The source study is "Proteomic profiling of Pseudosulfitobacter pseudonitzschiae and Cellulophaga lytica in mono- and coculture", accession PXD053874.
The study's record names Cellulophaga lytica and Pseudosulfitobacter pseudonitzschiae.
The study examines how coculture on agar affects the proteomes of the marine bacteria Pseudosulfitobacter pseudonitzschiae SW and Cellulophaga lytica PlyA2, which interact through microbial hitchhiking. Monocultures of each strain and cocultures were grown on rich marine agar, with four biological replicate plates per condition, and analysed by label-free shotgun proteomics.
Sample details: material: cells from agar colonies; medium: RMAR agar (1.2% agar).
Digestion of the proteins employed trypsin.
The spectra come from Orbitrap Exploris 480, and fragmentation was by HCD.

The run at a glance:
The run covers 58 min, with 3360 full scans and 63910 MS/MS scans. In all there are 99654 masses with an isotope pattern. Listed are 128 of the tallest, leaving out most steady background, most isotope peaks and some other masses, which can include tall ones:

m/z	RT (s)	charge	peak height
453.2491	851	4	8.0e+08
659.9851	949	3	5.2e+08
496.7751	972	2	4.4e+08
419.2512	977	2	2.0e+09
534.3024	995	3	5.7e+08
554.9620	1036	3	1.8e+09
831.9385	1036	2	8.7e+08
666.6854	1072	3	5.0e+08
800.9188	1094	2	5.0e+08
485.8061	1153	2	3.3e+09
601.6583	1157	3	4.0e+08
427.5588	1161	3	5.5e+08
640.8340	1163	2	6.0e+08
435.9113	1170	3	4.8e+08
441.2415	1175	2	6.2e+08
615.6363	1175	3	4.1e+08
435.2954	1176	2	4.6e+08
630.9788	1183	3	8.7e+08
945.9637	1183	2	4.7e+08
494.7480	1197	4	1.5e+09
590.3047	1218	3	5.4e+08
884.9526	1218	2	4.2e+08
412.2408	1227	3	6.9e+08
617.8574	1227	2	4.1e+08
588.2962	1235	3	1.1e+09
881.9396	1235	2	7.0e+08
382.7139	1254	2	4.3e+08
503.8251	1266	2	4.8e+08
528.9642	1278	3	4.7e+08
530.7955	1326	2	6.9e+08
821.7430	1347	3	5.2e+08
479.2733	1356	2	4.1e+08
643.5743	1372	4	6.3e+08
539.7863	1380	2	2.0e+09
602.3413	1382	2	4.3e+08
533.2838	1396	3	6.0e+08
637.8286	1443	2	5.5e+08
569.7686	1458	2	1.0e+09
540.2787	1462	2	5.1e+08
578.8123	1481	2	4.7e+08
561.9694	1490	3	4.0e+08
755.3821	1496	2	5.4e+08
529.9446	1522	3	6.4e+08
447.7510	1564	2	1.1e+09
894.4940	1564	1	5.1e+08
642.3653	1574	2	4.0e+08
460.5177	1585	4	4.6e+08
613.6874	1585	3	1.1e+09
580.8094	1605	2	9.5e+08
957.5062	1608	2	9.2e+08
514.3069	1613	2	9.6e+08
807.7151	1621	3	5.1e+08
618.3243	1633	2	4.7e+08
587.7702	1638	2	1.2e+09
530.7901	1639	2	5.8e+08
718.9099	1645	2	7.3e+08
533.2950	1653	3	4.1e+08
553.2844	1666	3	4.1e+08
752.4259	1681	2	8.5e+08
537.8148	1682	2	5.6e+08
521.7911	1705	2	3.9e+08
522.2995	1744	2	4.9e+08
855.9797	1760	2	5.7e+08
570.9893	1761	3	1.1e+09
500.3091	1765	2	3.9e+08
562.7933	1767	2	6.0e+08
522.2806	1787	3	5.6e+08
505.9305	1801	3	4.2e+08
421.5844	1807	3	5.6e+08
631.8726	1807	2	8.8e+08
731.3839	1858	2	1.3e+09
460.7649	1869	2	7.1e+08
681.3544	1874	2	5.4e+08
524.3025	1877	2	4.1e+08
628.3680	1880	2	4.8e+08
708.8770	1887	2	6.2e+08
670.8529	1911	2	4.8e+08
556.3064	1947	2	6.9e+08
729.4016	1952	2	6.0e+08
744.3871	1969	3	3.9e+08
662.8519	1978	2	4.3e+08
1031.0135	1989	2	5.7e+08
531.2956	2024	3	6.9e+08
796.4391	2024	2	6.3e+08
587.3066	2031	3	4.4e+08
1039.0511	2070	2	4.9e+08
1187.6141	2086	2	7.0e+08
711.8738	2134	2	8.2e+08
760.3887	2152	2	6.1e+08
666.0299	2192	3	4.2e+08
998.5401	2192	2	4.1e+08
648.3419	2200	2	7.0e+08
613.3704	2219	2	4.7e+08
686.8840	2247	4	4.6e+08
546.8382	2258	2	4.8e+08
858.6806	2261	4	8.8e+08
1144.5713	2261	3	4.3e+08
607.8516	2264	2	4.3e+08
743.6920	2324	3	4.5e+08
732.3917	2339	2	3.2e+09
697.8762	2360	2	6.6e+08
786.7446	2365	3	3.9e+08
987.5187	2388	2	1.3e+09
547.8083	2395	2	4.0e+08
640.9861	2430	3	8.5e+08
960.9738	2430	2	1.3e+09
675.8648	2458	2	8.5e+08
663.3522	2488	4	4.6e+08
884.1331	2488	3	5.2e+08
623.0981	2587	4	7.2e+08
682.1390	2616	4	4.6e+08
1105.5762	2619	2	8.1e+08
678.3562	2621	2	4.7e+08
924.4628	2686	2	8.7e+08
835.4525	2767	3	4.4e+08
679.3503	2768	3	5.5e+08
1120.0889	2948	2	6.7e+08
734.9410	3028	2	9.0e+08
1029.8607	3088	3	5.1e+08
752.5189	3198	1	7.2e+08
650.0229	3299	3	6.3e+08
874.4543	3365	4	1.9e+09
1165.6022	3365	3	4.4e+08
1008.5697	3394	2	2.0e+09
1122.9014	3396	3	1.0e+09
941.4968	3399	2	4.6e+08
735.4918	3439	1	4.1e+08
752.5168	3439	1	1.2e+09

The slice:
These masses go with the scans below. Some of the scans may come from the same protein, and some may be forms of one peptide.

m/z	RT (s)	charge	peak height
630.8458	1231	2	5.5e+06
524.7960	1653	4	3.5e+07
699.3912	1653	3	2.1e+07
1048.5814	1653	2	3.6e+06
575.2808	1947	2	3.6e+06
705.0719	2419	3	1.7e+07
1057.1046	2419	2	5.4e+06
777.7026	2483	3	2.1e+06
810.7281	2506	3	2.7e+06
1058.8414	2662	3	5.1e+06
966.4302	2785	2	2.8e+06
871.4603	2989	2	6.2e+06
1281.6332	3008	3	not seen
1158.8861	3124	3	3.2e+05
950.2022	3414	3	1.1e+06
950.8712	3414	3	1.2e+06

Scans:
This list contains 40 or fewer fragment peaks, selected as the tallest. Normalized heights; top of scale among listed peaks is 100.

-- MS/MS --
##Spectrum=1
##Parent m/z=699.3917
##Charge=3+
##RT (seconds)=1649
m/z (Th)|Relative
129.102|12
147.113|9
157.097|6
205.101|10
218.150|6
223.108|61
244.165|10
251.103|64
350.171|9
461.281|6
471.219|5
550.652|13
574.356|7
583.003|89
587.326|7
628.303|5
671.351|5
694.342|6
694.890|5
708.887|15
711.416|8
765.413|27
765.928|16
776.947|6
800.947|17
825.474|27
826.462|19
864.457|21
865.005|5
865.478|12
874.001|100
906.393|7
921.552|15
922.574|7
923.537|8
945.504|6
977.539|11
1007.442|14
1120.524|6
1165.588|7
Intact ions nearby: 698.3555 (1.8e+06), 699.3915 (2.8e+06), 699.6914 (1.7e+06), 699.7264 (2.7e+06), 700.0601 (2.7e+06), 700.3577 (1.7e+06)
Peak labels:
129.10 y1-H2O
147.11 y1
157.10 internal-GV
218.15 y2
223.11 a2
244.17 y5^2+
251.10 b2
350.17 b3
461.28 y9^2+
574.36 y6
583.00 y16^3+
711.42 y7
776.95 y14^2+
825.47 y15^2+
865.48 y16-NH3^2+
874.00 y16^2+
921.55 y9
923.54 y17^2+
Sequence: SYVPPFELNKPIHSGVIAK
Match confidence: firm, 99%
Protein: 2-alkenal reductase (Celly_2842, F0RBK9)

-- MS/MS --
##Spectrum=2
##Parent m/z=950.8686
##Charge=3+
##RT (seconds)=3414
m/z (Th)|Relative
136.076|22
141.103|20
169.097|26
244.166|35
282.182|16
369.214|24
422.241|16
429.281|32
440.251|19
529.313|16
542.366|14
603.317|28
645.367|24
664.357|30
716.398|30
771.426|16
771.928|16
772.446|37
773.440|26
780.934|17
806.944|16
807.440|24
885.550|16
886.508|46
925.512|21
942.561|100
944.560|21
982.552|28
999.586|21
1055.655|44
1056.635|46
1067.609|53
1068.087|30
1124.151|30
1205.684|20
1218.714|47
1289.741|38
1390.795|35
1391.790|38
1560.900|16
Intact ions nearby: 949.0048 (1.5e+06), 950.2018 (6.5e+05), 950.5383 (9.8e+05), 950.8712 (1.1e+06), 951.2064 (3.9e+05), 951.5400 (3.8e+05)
Peak labels:
136.08 Imm-Y
141.10 a2
169.10 b2
244.17 y2
282.18 b3
369.21 b4
422.24 b5-H2O
429.28 y4
440.25 b5
542.37 y5
603.32 b6
716.40 b7
885.55 y8
886.51 b9
925.51 y18^2+
942.56 y9
999.59 b10
1055.66 y10
1218.71 y11
1289.74 y12
1390.80 y13
1391.79 y13 iso1
1560.90 y15
Sequence: APLSAYLGILGMTGLTAYLGLTEIGKPK with an M+2 precursor
Match confidence: firm, 99%
Protein: 2-alkenal reductase (Celly_2842, F0RBK9)

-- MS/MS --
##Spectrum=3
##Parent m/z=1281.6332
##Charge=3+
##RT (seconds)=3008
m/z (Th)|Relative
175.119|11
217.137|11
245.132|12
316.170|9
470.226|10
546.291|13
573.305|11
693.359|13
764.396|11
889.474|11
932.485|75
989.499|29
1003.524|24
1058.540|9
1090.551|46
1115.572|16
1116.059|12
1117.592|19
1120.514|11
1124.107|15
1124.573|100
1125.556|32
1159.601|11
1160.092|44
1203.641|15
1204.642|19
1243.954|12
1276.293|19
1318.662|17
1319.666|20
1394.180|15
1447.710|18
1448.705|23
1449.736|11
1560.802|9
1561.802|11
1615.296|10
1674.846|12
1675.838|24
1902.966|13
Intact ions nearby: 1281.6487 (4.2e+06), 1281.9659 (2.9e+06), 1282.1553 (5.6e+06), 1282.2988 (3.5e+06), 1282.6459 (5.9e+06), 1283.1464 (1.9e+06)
Peak labels: -
Sequence: no reliable match
Part of the spectrum fits: MIAPTFGGINLEDISAPAAFEIER, charge 2, m/z 1281.65; its peaks: y1 175.12, b2 245.13, b3 316.17, y4 546.29, y5 693.36, y6 764.40, y8 932.49, y9 1003.52, y10 1090.55, y11 1203.64, y12 1318.66, y13 1447.71

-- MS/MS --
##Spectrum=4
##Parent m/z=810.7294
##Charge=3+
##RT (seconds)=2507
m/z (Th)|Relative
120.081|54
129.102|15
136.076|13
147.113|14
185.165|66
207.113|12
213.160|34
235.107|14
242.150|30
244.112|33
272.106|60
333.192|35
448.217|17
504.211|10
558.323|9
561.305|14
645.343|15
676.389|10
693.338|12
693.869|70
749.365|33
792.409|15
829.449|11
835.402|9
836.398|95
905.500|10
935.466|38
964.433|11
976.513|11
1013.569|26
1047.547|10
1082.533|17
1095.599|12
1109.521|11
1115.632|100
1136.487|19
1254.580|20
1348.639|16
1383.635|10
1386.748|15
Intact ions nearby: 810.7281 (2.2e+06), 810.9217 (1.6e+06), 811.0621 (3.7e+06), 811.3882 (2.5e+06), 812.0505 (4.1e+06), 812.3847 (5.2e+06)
Peak labels:
120.08 Imm-F
129.10 y1-H2O
147.11 y1
185.17 a2
207.11 internal-SF-CO
213.16 b2
235.11 internal-SF
333.19 y2
448.22 y3
561.31 y4
749.37 y6
829.45 b8
836.40 y7
935.47 y8
976.51 b9
1047.55 b10
1082.53 y9
1109.52 y20^2+
1254.58 y11
1348.64 b13
1383.64 y12
Sequence: VIASKNESFAEGDFVSGMLDWK
Match confidence: firm, 99%
Protein: 2-alkenal reductase (Celly_2842, F0RBK9)

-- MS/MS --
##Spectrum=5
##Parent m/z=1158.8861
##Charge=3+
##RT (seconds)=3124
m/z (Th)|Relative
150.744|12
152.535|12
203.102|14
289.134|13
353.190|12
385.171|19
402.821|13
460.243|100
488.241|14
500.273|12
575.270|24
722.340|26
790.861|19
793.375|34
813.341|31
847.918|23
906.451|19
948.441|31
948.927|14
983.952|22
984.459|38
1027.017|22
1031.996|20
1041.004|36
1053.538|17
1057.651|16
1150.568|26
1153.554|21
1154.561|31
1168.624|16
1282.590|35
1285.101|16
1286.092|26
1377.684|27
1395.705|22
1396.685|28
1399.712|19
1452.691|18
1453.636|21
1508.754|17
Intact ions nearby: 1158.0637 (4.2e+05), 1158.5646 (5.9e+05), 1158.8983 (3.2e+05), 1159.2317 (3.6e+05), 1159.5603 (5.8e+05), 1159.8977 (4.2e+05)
Peak labels: -
Sequence: unknown

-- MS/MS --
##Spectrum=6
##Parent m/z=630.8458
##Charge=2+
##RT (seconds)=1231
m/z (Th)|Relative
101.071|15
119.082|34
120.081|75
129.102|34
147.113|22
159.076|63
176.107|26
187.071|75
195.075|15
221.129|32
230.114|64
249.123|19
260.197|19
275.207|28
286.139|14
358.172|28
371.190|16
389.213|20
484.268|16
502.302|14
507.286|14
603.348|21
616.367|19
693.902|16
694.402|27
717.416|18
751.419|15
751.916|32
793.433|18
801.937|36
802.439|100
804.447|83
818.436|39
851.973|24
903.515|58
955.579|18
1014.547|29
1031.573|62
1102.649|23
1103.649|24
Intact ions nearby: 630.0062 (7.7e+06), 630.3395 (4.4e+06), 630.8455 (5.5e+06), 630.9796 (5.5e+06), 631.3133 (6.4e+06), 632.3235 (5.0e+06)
Peak labels:
101.07 Imm-Q
129.10 y1-H2O
147.11 y1
230.11 b2
260.20 y2
358.17 b3
507.29 y10-H2O^2+
616.37 y6
717.42 y7
804.45 y8
903.52 y9
1014.55 y10-NH3
1031.57 y10
Sequence: TQQVSTGEGLLK
Match confidence: firm, 99%
Protein: 2-alkenal reductase (Celly_2842, F0RBK9)
Likely interfering peptide: FTVEGHTDSVGSATLNQK, charge 3, m/z 630.98; its peaks: b2 249.12, y3 389.21, y4 502.30, y5 603.35, y8 818.44

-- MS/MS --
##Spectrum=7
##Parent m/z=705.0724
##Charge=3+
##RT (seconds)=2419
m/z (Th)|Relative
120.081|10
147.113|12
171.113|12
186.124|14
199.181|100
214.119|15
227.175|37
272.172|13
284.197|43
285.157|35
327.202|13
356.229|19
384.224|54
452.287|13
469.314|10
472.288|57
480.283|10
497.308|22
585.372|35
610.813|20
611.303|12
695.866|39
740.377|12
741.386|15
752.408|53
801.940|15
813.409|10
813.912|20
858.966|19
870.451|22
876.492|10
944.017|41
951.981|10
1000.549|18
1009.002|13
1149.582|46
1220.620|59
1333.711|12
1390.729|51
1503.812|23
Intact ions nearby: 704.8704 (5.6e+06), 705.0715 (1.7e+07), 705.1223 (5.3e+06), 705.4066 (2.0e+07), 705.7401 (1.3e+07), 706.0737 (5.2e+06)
Peak labels:
147.11 y1
171.11 internal-LG
186.12 internal-NV-CO
199.18 a2
214.12 internal-NV
227.18 b2
284.20 b3
285.16 internal-GLN
327.20 internal-LNV
384.22 internal-GLNV
610.81 y11^2+
695.87 y13^2+
752.41 y14^2+
801.94 y15^2+
858.97 y16^2+
876.49 y7
944.02 y18^2+
1149.58 y10
1220.62 y11
1333.71 y12
1390.73 y13
1503.81 y14
Sequence: ILGLNVIGIAGTDEKVEMLK
Match confidence: firm, 99%
Protein: 2-alkenal reductase (Celly_2842, F0RBK9)

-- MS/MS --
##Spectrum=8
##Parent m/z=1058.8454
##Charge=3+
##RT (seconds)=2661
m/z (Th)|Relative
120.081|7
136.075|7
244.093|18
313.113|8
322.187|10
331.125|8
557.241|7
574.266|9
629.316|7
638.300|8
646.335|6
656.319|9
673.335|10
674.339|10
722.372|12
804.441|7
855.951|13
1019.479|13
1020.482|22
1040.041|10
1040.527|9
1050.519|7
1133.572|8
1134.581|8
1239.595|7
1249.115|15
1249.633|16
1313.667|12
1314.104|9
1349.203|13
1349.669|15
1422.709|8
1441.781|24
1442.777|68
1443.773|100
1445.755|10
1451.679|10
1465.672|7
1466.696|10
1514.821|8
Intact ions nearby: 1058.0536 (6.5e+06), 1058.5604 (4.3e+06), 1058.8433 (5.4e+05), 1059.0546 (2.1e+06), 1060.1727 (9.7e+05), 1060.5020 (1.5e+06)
Peak labels:
120.08 Imm-F
244.09 b2
313.11 b3-H2O
331.13 b3
804.44 y8
Sequence: NESFAEGDFVSGMLDWKTQQVSTGEGLLK with an M+1 precursor
Match confidence: speculative, 30%
Also possible: NESFAEGDFVSGMLDWKTQQ[Deamidated]VSTGEGLLK [speculative, 15%]; NESFAEGDFVSGMLDWKTQ[Deamidated]QVSTGEGLLK [speculative, 15%]
Deamidation and a 13C precursor both add about 1 Da.
Protein: 2-alkenal reductase (Celly_2842, F0RBK9), if the peptide is right

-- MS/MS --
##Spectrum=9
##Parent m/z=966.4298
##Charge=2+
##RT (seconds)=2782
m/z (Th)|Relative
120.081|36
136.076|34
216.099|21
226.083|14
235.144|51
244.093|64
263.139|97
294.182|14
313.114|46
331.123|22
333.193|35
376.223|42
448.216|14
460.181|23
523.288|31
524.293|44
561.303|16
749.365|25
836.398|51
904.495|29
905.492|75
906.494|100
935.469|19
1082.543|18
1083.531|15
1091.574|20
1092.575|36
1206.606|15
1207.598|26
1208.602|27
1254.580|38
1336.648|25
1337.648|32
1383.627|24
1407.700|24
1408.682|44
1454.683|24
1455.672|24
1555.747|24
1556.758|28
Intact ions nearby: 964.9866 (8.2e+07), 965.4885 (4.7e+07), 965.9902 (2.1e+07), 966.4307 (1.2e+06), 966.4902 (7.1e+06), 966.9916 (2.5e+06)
Compared with scan 4, the neutral mass is about 498.32 Da lighter. Recurring here: scan 4's y3, y4, y6, y7, y8, y9, y11 and y12. Shifted by that mass: scan 4's b8 to 331.12 (b3 here).
Peak labels:
120.08 Imm-F
216.10 a2
226.08 b2-H2O
244.09 b2
313.11 b3-H2O
331.12 b3
333.19 y2
448.22 y3
460.18 b4-H2O
561.30 y4
749.37 y6
836.40 y7
935.47 y8
1082.54 y9
1254.58 y11
1383.63 y12
1454.68 y13
Sequence: NESFAEGDFVSGMLDWK
Match confidence: firm, 99%
Protein: 2-alkenal reductase (Celly_2842, F0RBK9)

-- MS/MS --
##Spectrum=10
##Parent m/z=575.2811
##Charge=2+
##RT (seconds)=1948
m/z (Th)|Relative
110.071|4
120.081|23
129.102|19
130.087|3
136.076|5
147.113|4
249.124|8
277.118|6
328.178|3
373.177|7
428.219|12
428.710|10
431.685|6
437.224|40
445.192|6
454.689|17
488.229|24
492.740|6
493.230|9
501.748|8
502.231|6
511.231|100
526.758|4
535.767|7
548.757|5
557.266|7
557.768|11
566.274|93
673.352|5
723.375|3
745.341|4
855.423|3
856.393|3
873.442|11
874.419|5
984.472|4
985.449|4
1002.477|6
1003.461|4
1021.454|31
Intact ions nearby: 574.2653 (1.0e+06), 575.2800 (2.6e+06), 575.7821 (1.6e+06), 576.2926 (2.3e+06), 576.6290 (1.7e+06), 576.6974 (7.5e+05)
Peak labels: -
Sequence: unknown

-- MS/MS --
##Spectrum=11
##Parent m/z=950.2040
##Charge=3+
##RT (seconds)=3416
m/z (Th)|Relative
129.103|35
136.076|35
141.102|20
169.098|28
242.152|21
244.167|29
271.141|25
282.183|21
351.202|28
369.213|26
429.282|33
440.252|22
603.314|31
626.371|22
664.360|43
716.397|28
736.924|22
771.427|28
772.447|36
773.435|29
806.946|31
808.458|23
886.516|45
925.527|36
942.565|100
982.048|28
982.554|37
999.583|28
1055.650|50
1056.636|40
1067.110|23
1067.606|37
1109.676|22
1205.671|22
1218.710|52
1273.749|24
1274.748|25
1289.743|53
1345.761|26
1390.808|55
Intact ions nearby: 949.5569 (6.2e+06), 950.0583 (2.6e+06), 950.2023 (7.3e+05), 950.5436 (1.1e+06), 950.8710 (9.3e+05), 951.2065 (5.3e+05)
Peak labels:
129.10 y1-H2O
136.08 Imm-Y
141.10 a2
169.10 b2
244.17 y2
282.18 b3
351.20 b4-H2O
369.21 b4
429.28 y4
440.25 b5
603.31 b6
716.40 b7
772.45 y7
886.52 b9
925.53 y18^2+
942.57 y9
982.05 y19^2+
982.55 y19^2+ iso1
999.58 b10
1055.65 y10
1067.11 y21^2+
1067.61 y21^2+ iso1
1218.71 y11
1289.74 y12
1390.81 y13
Sequence: APLSAYLGILGMTGLTAYLGLTEIGKPK
Match confidence: firm, 99%
Protein: 2-alkenal reductase (Celly_2842, F0RBK9)

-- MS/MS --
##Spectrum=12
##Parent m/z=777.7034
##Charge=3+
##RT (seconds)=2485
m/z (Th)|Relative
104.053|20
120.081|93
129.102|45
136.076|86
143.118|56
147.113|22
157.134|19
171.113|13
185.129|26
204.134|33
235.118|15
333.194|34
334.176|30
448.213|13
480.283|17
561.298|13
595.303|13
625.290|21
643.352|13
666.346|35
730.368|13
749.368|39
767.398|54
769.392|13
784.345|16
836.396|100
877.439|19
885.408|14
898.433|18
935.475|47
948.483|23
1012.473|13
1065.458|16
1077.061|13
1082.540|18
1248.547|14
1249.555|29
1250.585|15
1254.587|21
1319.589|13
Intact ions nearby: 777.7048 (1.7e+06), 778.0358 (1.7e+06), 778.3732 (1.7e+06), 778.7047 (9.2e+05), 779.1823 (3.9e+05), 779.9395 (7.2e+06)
Against scan 4, this peptide measures about 99.08 Da lighter. Shared peaks include that scan's y2, y3, y4, y6, y7, y8, y9 and y11. Shifted by that mass: scan 4's b8 to 730.37 (b7 here), b9 to 877.44 (b8 here), b10 to 948.48 (b9 here), b13 to 1249.56 (b12 here).
Peak labels:
104.05 Imm-M
120.08 Imm-F
129.10 y1-H2O
147.11 y1
157.13 a2
185.13 b2
333.19 y2
334.18 internal-FVS
448.21 y3
561.30 y4
625.29 b12^2+
643.35 b6
730.37 b7
749.37 y6
836.40 y7
877.44 b8
935.48 y8
948.48 b9
1065.46 y19-NH3^2+
1082.54 y9
1249.56 b12
1254.59 y11
Sequence: IASKNESFAEGDFVSGMLDWK
Match confidence: firm, 99%
Protein: 2-alkenal reductase (Celly_2842, F0RBK9)

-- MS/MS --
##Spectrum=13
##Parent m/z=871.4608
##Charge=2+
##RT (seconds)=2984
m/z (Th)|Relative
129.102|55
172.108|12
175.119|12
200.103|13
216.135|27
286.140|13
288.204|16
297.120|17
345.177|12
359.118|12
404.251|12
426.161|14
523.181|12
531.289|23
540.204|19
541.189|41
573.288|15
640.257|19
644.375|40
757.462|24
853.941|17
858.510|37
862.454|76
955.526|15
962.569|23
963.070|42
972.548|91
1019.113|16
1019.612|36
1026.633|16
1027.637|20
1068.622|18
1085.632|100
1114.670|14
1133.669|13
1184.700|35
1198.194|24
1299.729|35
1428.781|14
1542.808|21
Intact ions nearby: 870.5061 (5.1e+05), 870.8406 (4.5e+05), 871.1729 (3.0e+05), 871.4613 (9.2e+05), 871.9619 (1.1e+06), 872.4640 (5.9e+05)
Peak labels:
172.11 a2
175.12 y1
200.10 b2
288.20 y2
297.12 b3-NH3
359.12 internal-NED
426.16 b4-NH3
531.29 y4
540.20 b5-H2O
541.19 b5-NH3
640.26 b6-NH3
644.38 y5
757.46 y6
858.51 y7
862.45 precursor-H2O^2+
955.53 y8-NH3
972.55 y8
1085.63 y9
1184.70 y10
1299.73 y11
1428.78 y12
1542.81 y13
Sequence: QANEDVLNTILNEIR
Match confidence: firm, 99%
Protein: AAA ATPase (Celly_0874, F0RD19)
Likely interfering peptide: SKEEVIGDIIGLLQSPAKNVISGLK, charge 3, m/z 870.17; its peaks: b2 216.14, b3 345.18, y4 404.25, b5 573.29, y10 1026.63

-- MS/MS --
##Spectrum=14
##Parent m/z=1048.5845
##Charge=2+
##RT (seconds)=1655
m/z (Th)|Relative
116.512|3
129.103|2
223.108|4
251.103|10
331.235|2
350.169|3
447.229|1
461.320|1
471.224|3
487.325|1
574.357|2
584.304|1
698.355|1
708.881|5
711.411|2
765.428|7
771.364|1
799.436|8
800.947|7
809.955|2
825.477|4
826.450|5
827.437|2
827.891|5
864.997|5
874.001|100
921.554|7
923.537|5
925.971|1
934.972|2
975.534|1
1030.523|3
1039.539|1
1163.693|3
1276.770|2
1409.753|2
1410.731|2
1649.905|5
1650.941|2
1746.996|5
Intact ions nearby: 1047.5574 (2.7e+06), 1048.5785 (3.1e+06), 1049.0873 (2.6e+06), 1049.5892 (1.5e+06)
The same neutral mass as scan 1, at another charge and at about the same time. The peaks in common include scan 1's b2, b3, y6, y7, y9, y15^2+, y16^2+ and y17^2+.
Peak labels:
129.10 y1-H2O
223.11 a2
251.10 b2
331.24 y3
350.17 b3
447.23 b4
471.22 internal-PPFE
487.33 y5
574.36 y6
698.36 internal-PPFELN
711.41 y7
825.48 y15^2+
865.00 y16-H2O^2+
874.00 y16^2+
921.55 y9
923.54 y17^2+
975.53 b18^2+
1163.69 y11
1276.77 y12
1747.00 y16
Sequence: SYVPPFELNKPIHSGVIAK
Match confidence: firm, 99%
Protein: 2-alkenal reductase (Celly_2842, F0RBK9)

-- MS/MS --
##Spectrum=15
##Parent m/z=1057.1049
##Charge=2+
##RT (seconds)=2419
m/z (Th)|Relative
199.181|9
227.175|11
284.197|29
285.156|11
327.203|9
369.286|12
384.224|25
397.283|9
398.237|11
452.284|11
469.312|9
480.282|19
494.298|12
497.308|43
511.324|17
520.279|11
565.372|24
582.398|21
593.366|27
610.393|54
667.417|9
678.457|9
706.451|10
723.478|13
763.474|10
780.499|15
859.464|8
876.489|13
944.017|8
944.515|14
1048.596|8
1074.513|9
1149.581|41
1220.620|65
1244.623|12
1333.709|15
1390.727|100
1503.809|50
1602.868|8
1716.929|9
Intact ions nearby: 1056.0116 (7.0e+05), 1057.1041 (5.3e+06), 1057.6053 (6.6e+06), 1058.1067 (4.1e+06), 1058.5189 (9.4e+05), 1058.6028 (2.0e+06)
The same neutral mass as scan 7, at another charge and at about the same time. Shared peaks include that scan's b3, y7, y10, y11, y12, y13, y14 and y18^2+.
Peak labels:
199.18 a2
227.18 b2
284.20 b3
285.16 internal-GLN
327.20 internal-LNV
369.29 a4
384.22 internal-GLNV
397.28 b4
398.24 internal-LGLN
494.30 b5-NH3
511.32 b5
520.28 y4
582.40 a6
593.37 b6-NH3
610.39 b6
706.45 b7-NH3
723.48 b7
763.47 b8-NH3
780.50 b8
859.46 y7-NH3
876.49 y7
944.02 y18^2+
944.52 y18^2+ iso1
1048.60 precursor-NH3^2+
1149.58 y10
1220.62 y11
1333.71 y12
1390.73 y13
1503.81 y14
1602.87 y15
1716.93 y16
Sequence: ILGLNVIGIAGTDEKVEMLK
Match confidence: firm, 99%
Protein: 2-alkenal reductase (Celly_2842, F0RBK9)

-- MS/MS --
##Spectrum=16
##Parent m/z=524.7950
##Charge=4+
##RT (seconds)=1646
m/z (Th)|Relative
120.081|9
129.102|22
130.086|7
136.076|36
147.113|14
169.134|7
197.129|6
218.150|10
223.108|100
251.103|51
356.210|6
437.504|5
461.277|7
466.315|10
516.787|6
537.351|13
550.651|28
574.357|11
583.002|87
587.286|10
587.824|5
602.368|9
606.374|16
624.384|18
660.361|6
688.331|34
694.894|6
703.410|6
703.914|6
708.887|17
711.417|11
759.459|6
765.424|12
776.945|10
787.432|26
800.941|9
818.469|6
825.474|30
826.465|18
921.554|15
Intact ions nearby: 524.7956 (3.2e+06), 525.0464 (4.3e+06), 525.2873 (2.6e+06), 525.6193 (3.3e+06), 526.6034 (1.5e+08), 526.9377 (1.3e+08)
The same neutral mass as scan 1, at another charge and at about the same time. The peaks in common include scan 1's y2, y6, y7, y9, y9^2+, y14^2+, y15^2+ and y16^3+.
Peak labels:
120.08 Imm-F
129.10 y1-H2O
130.09 y1-NH3
136.08 Imm-Y
147.11 y1
169.13 internal-VP-CO
197.13 internal-VP
218.15 y2
223.11 a2
251.10 b2
356.21 y7^2+
437.50 y16^4+
461.28 y9^2+
550.65 y15^3+
574.36 y6
583.00 y16^3+
694.89 y13-NH3^2+
703.41 y13^2+
703.91 y13^2+ iso1
711.42 y7
776.95 y14^2+
825.47 y15^2+
921.55 y9
Sequence: SYVPPFELNKPIHSGVIAK
Match confidence: firm, 99%
Protein: 2-alkenal reductase (Celly_2842, F0RBK9)
Likely interfering peptide: RVPLASYVTYNYK, charge 3, m/z 525.29; its peaks: b4 466.32, b5 537.35, y4 587.29, b6 624.38, y5 688.33

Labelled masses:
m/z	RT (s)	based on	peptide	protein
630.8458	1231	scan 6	TQQVSTGEGLLK	2-alkenal reductase (F0RBK9)
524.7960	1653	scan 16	SYVPPFELNKPIHSGVIAK	2-alkenal reductase (F0RBK9)
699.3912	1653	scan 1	SYVPPFELNKPIHSGVIAK	2-alkenal reductase (F0RBK9)
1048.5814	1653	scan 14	SYVPPFELNKPIHSGVIAK	2-alkenal reductase (F0RBK9)
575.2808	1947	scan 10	unknown	-
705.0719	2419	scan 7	ILGLNVIGIAGTDEKVEMLK	2-alkenal reductase (F0RBK9)
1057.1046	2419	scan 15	ILGLNVIGIAGTDEKVEMLK	2-alkenal reductase (F0RBK9)
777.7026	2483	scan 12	IASKNESFAEGDFVSGMLDWK	2-alkenal reductase (F0RBK9)
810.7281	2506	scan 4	VIASKNESFAEGDFVSGMLDWK	2-alkenal reductase (F0RBK9)
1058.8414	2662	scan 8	NESFAEGDFVSGMLDWKTQQVSTGEGLLK with an M+1 precursor (only a guess)	2-alkenal reductase (F0RBK9), if the peptide is right
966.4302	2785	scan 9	NESFAEGDFVSGMLDWK	2-alkenal reductase (F0RBK9)
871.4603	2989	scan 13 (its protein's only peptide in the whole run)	QANEDVLNTILNEIR	AAA ATPase (F0RD19) (rests on one peptide)
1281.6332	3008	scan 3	unknown	-
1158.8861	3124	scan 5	unknown	-
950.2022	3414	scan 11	APLSAYLGILGMTGLTAYLGLTEIGKPK	2-alkenal reductase (F0RBK9)
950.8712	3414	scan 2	APLSAYLGILGMTGLTAYLGLTEIGKPK with an M+2 precursor	2-alkenal reductase (F0RBK9)

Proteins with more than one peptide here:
- Scans 1, 2, 4, 6, 7, 9, 11, 12, 14, 15 and 16: 7 peptides of 2-alkenal reductase (Celly_2842, F0RBK9). These scans cover residues 58-110, 116-143 and 167-186 of its 332 residues. Scan 8 may belong here too.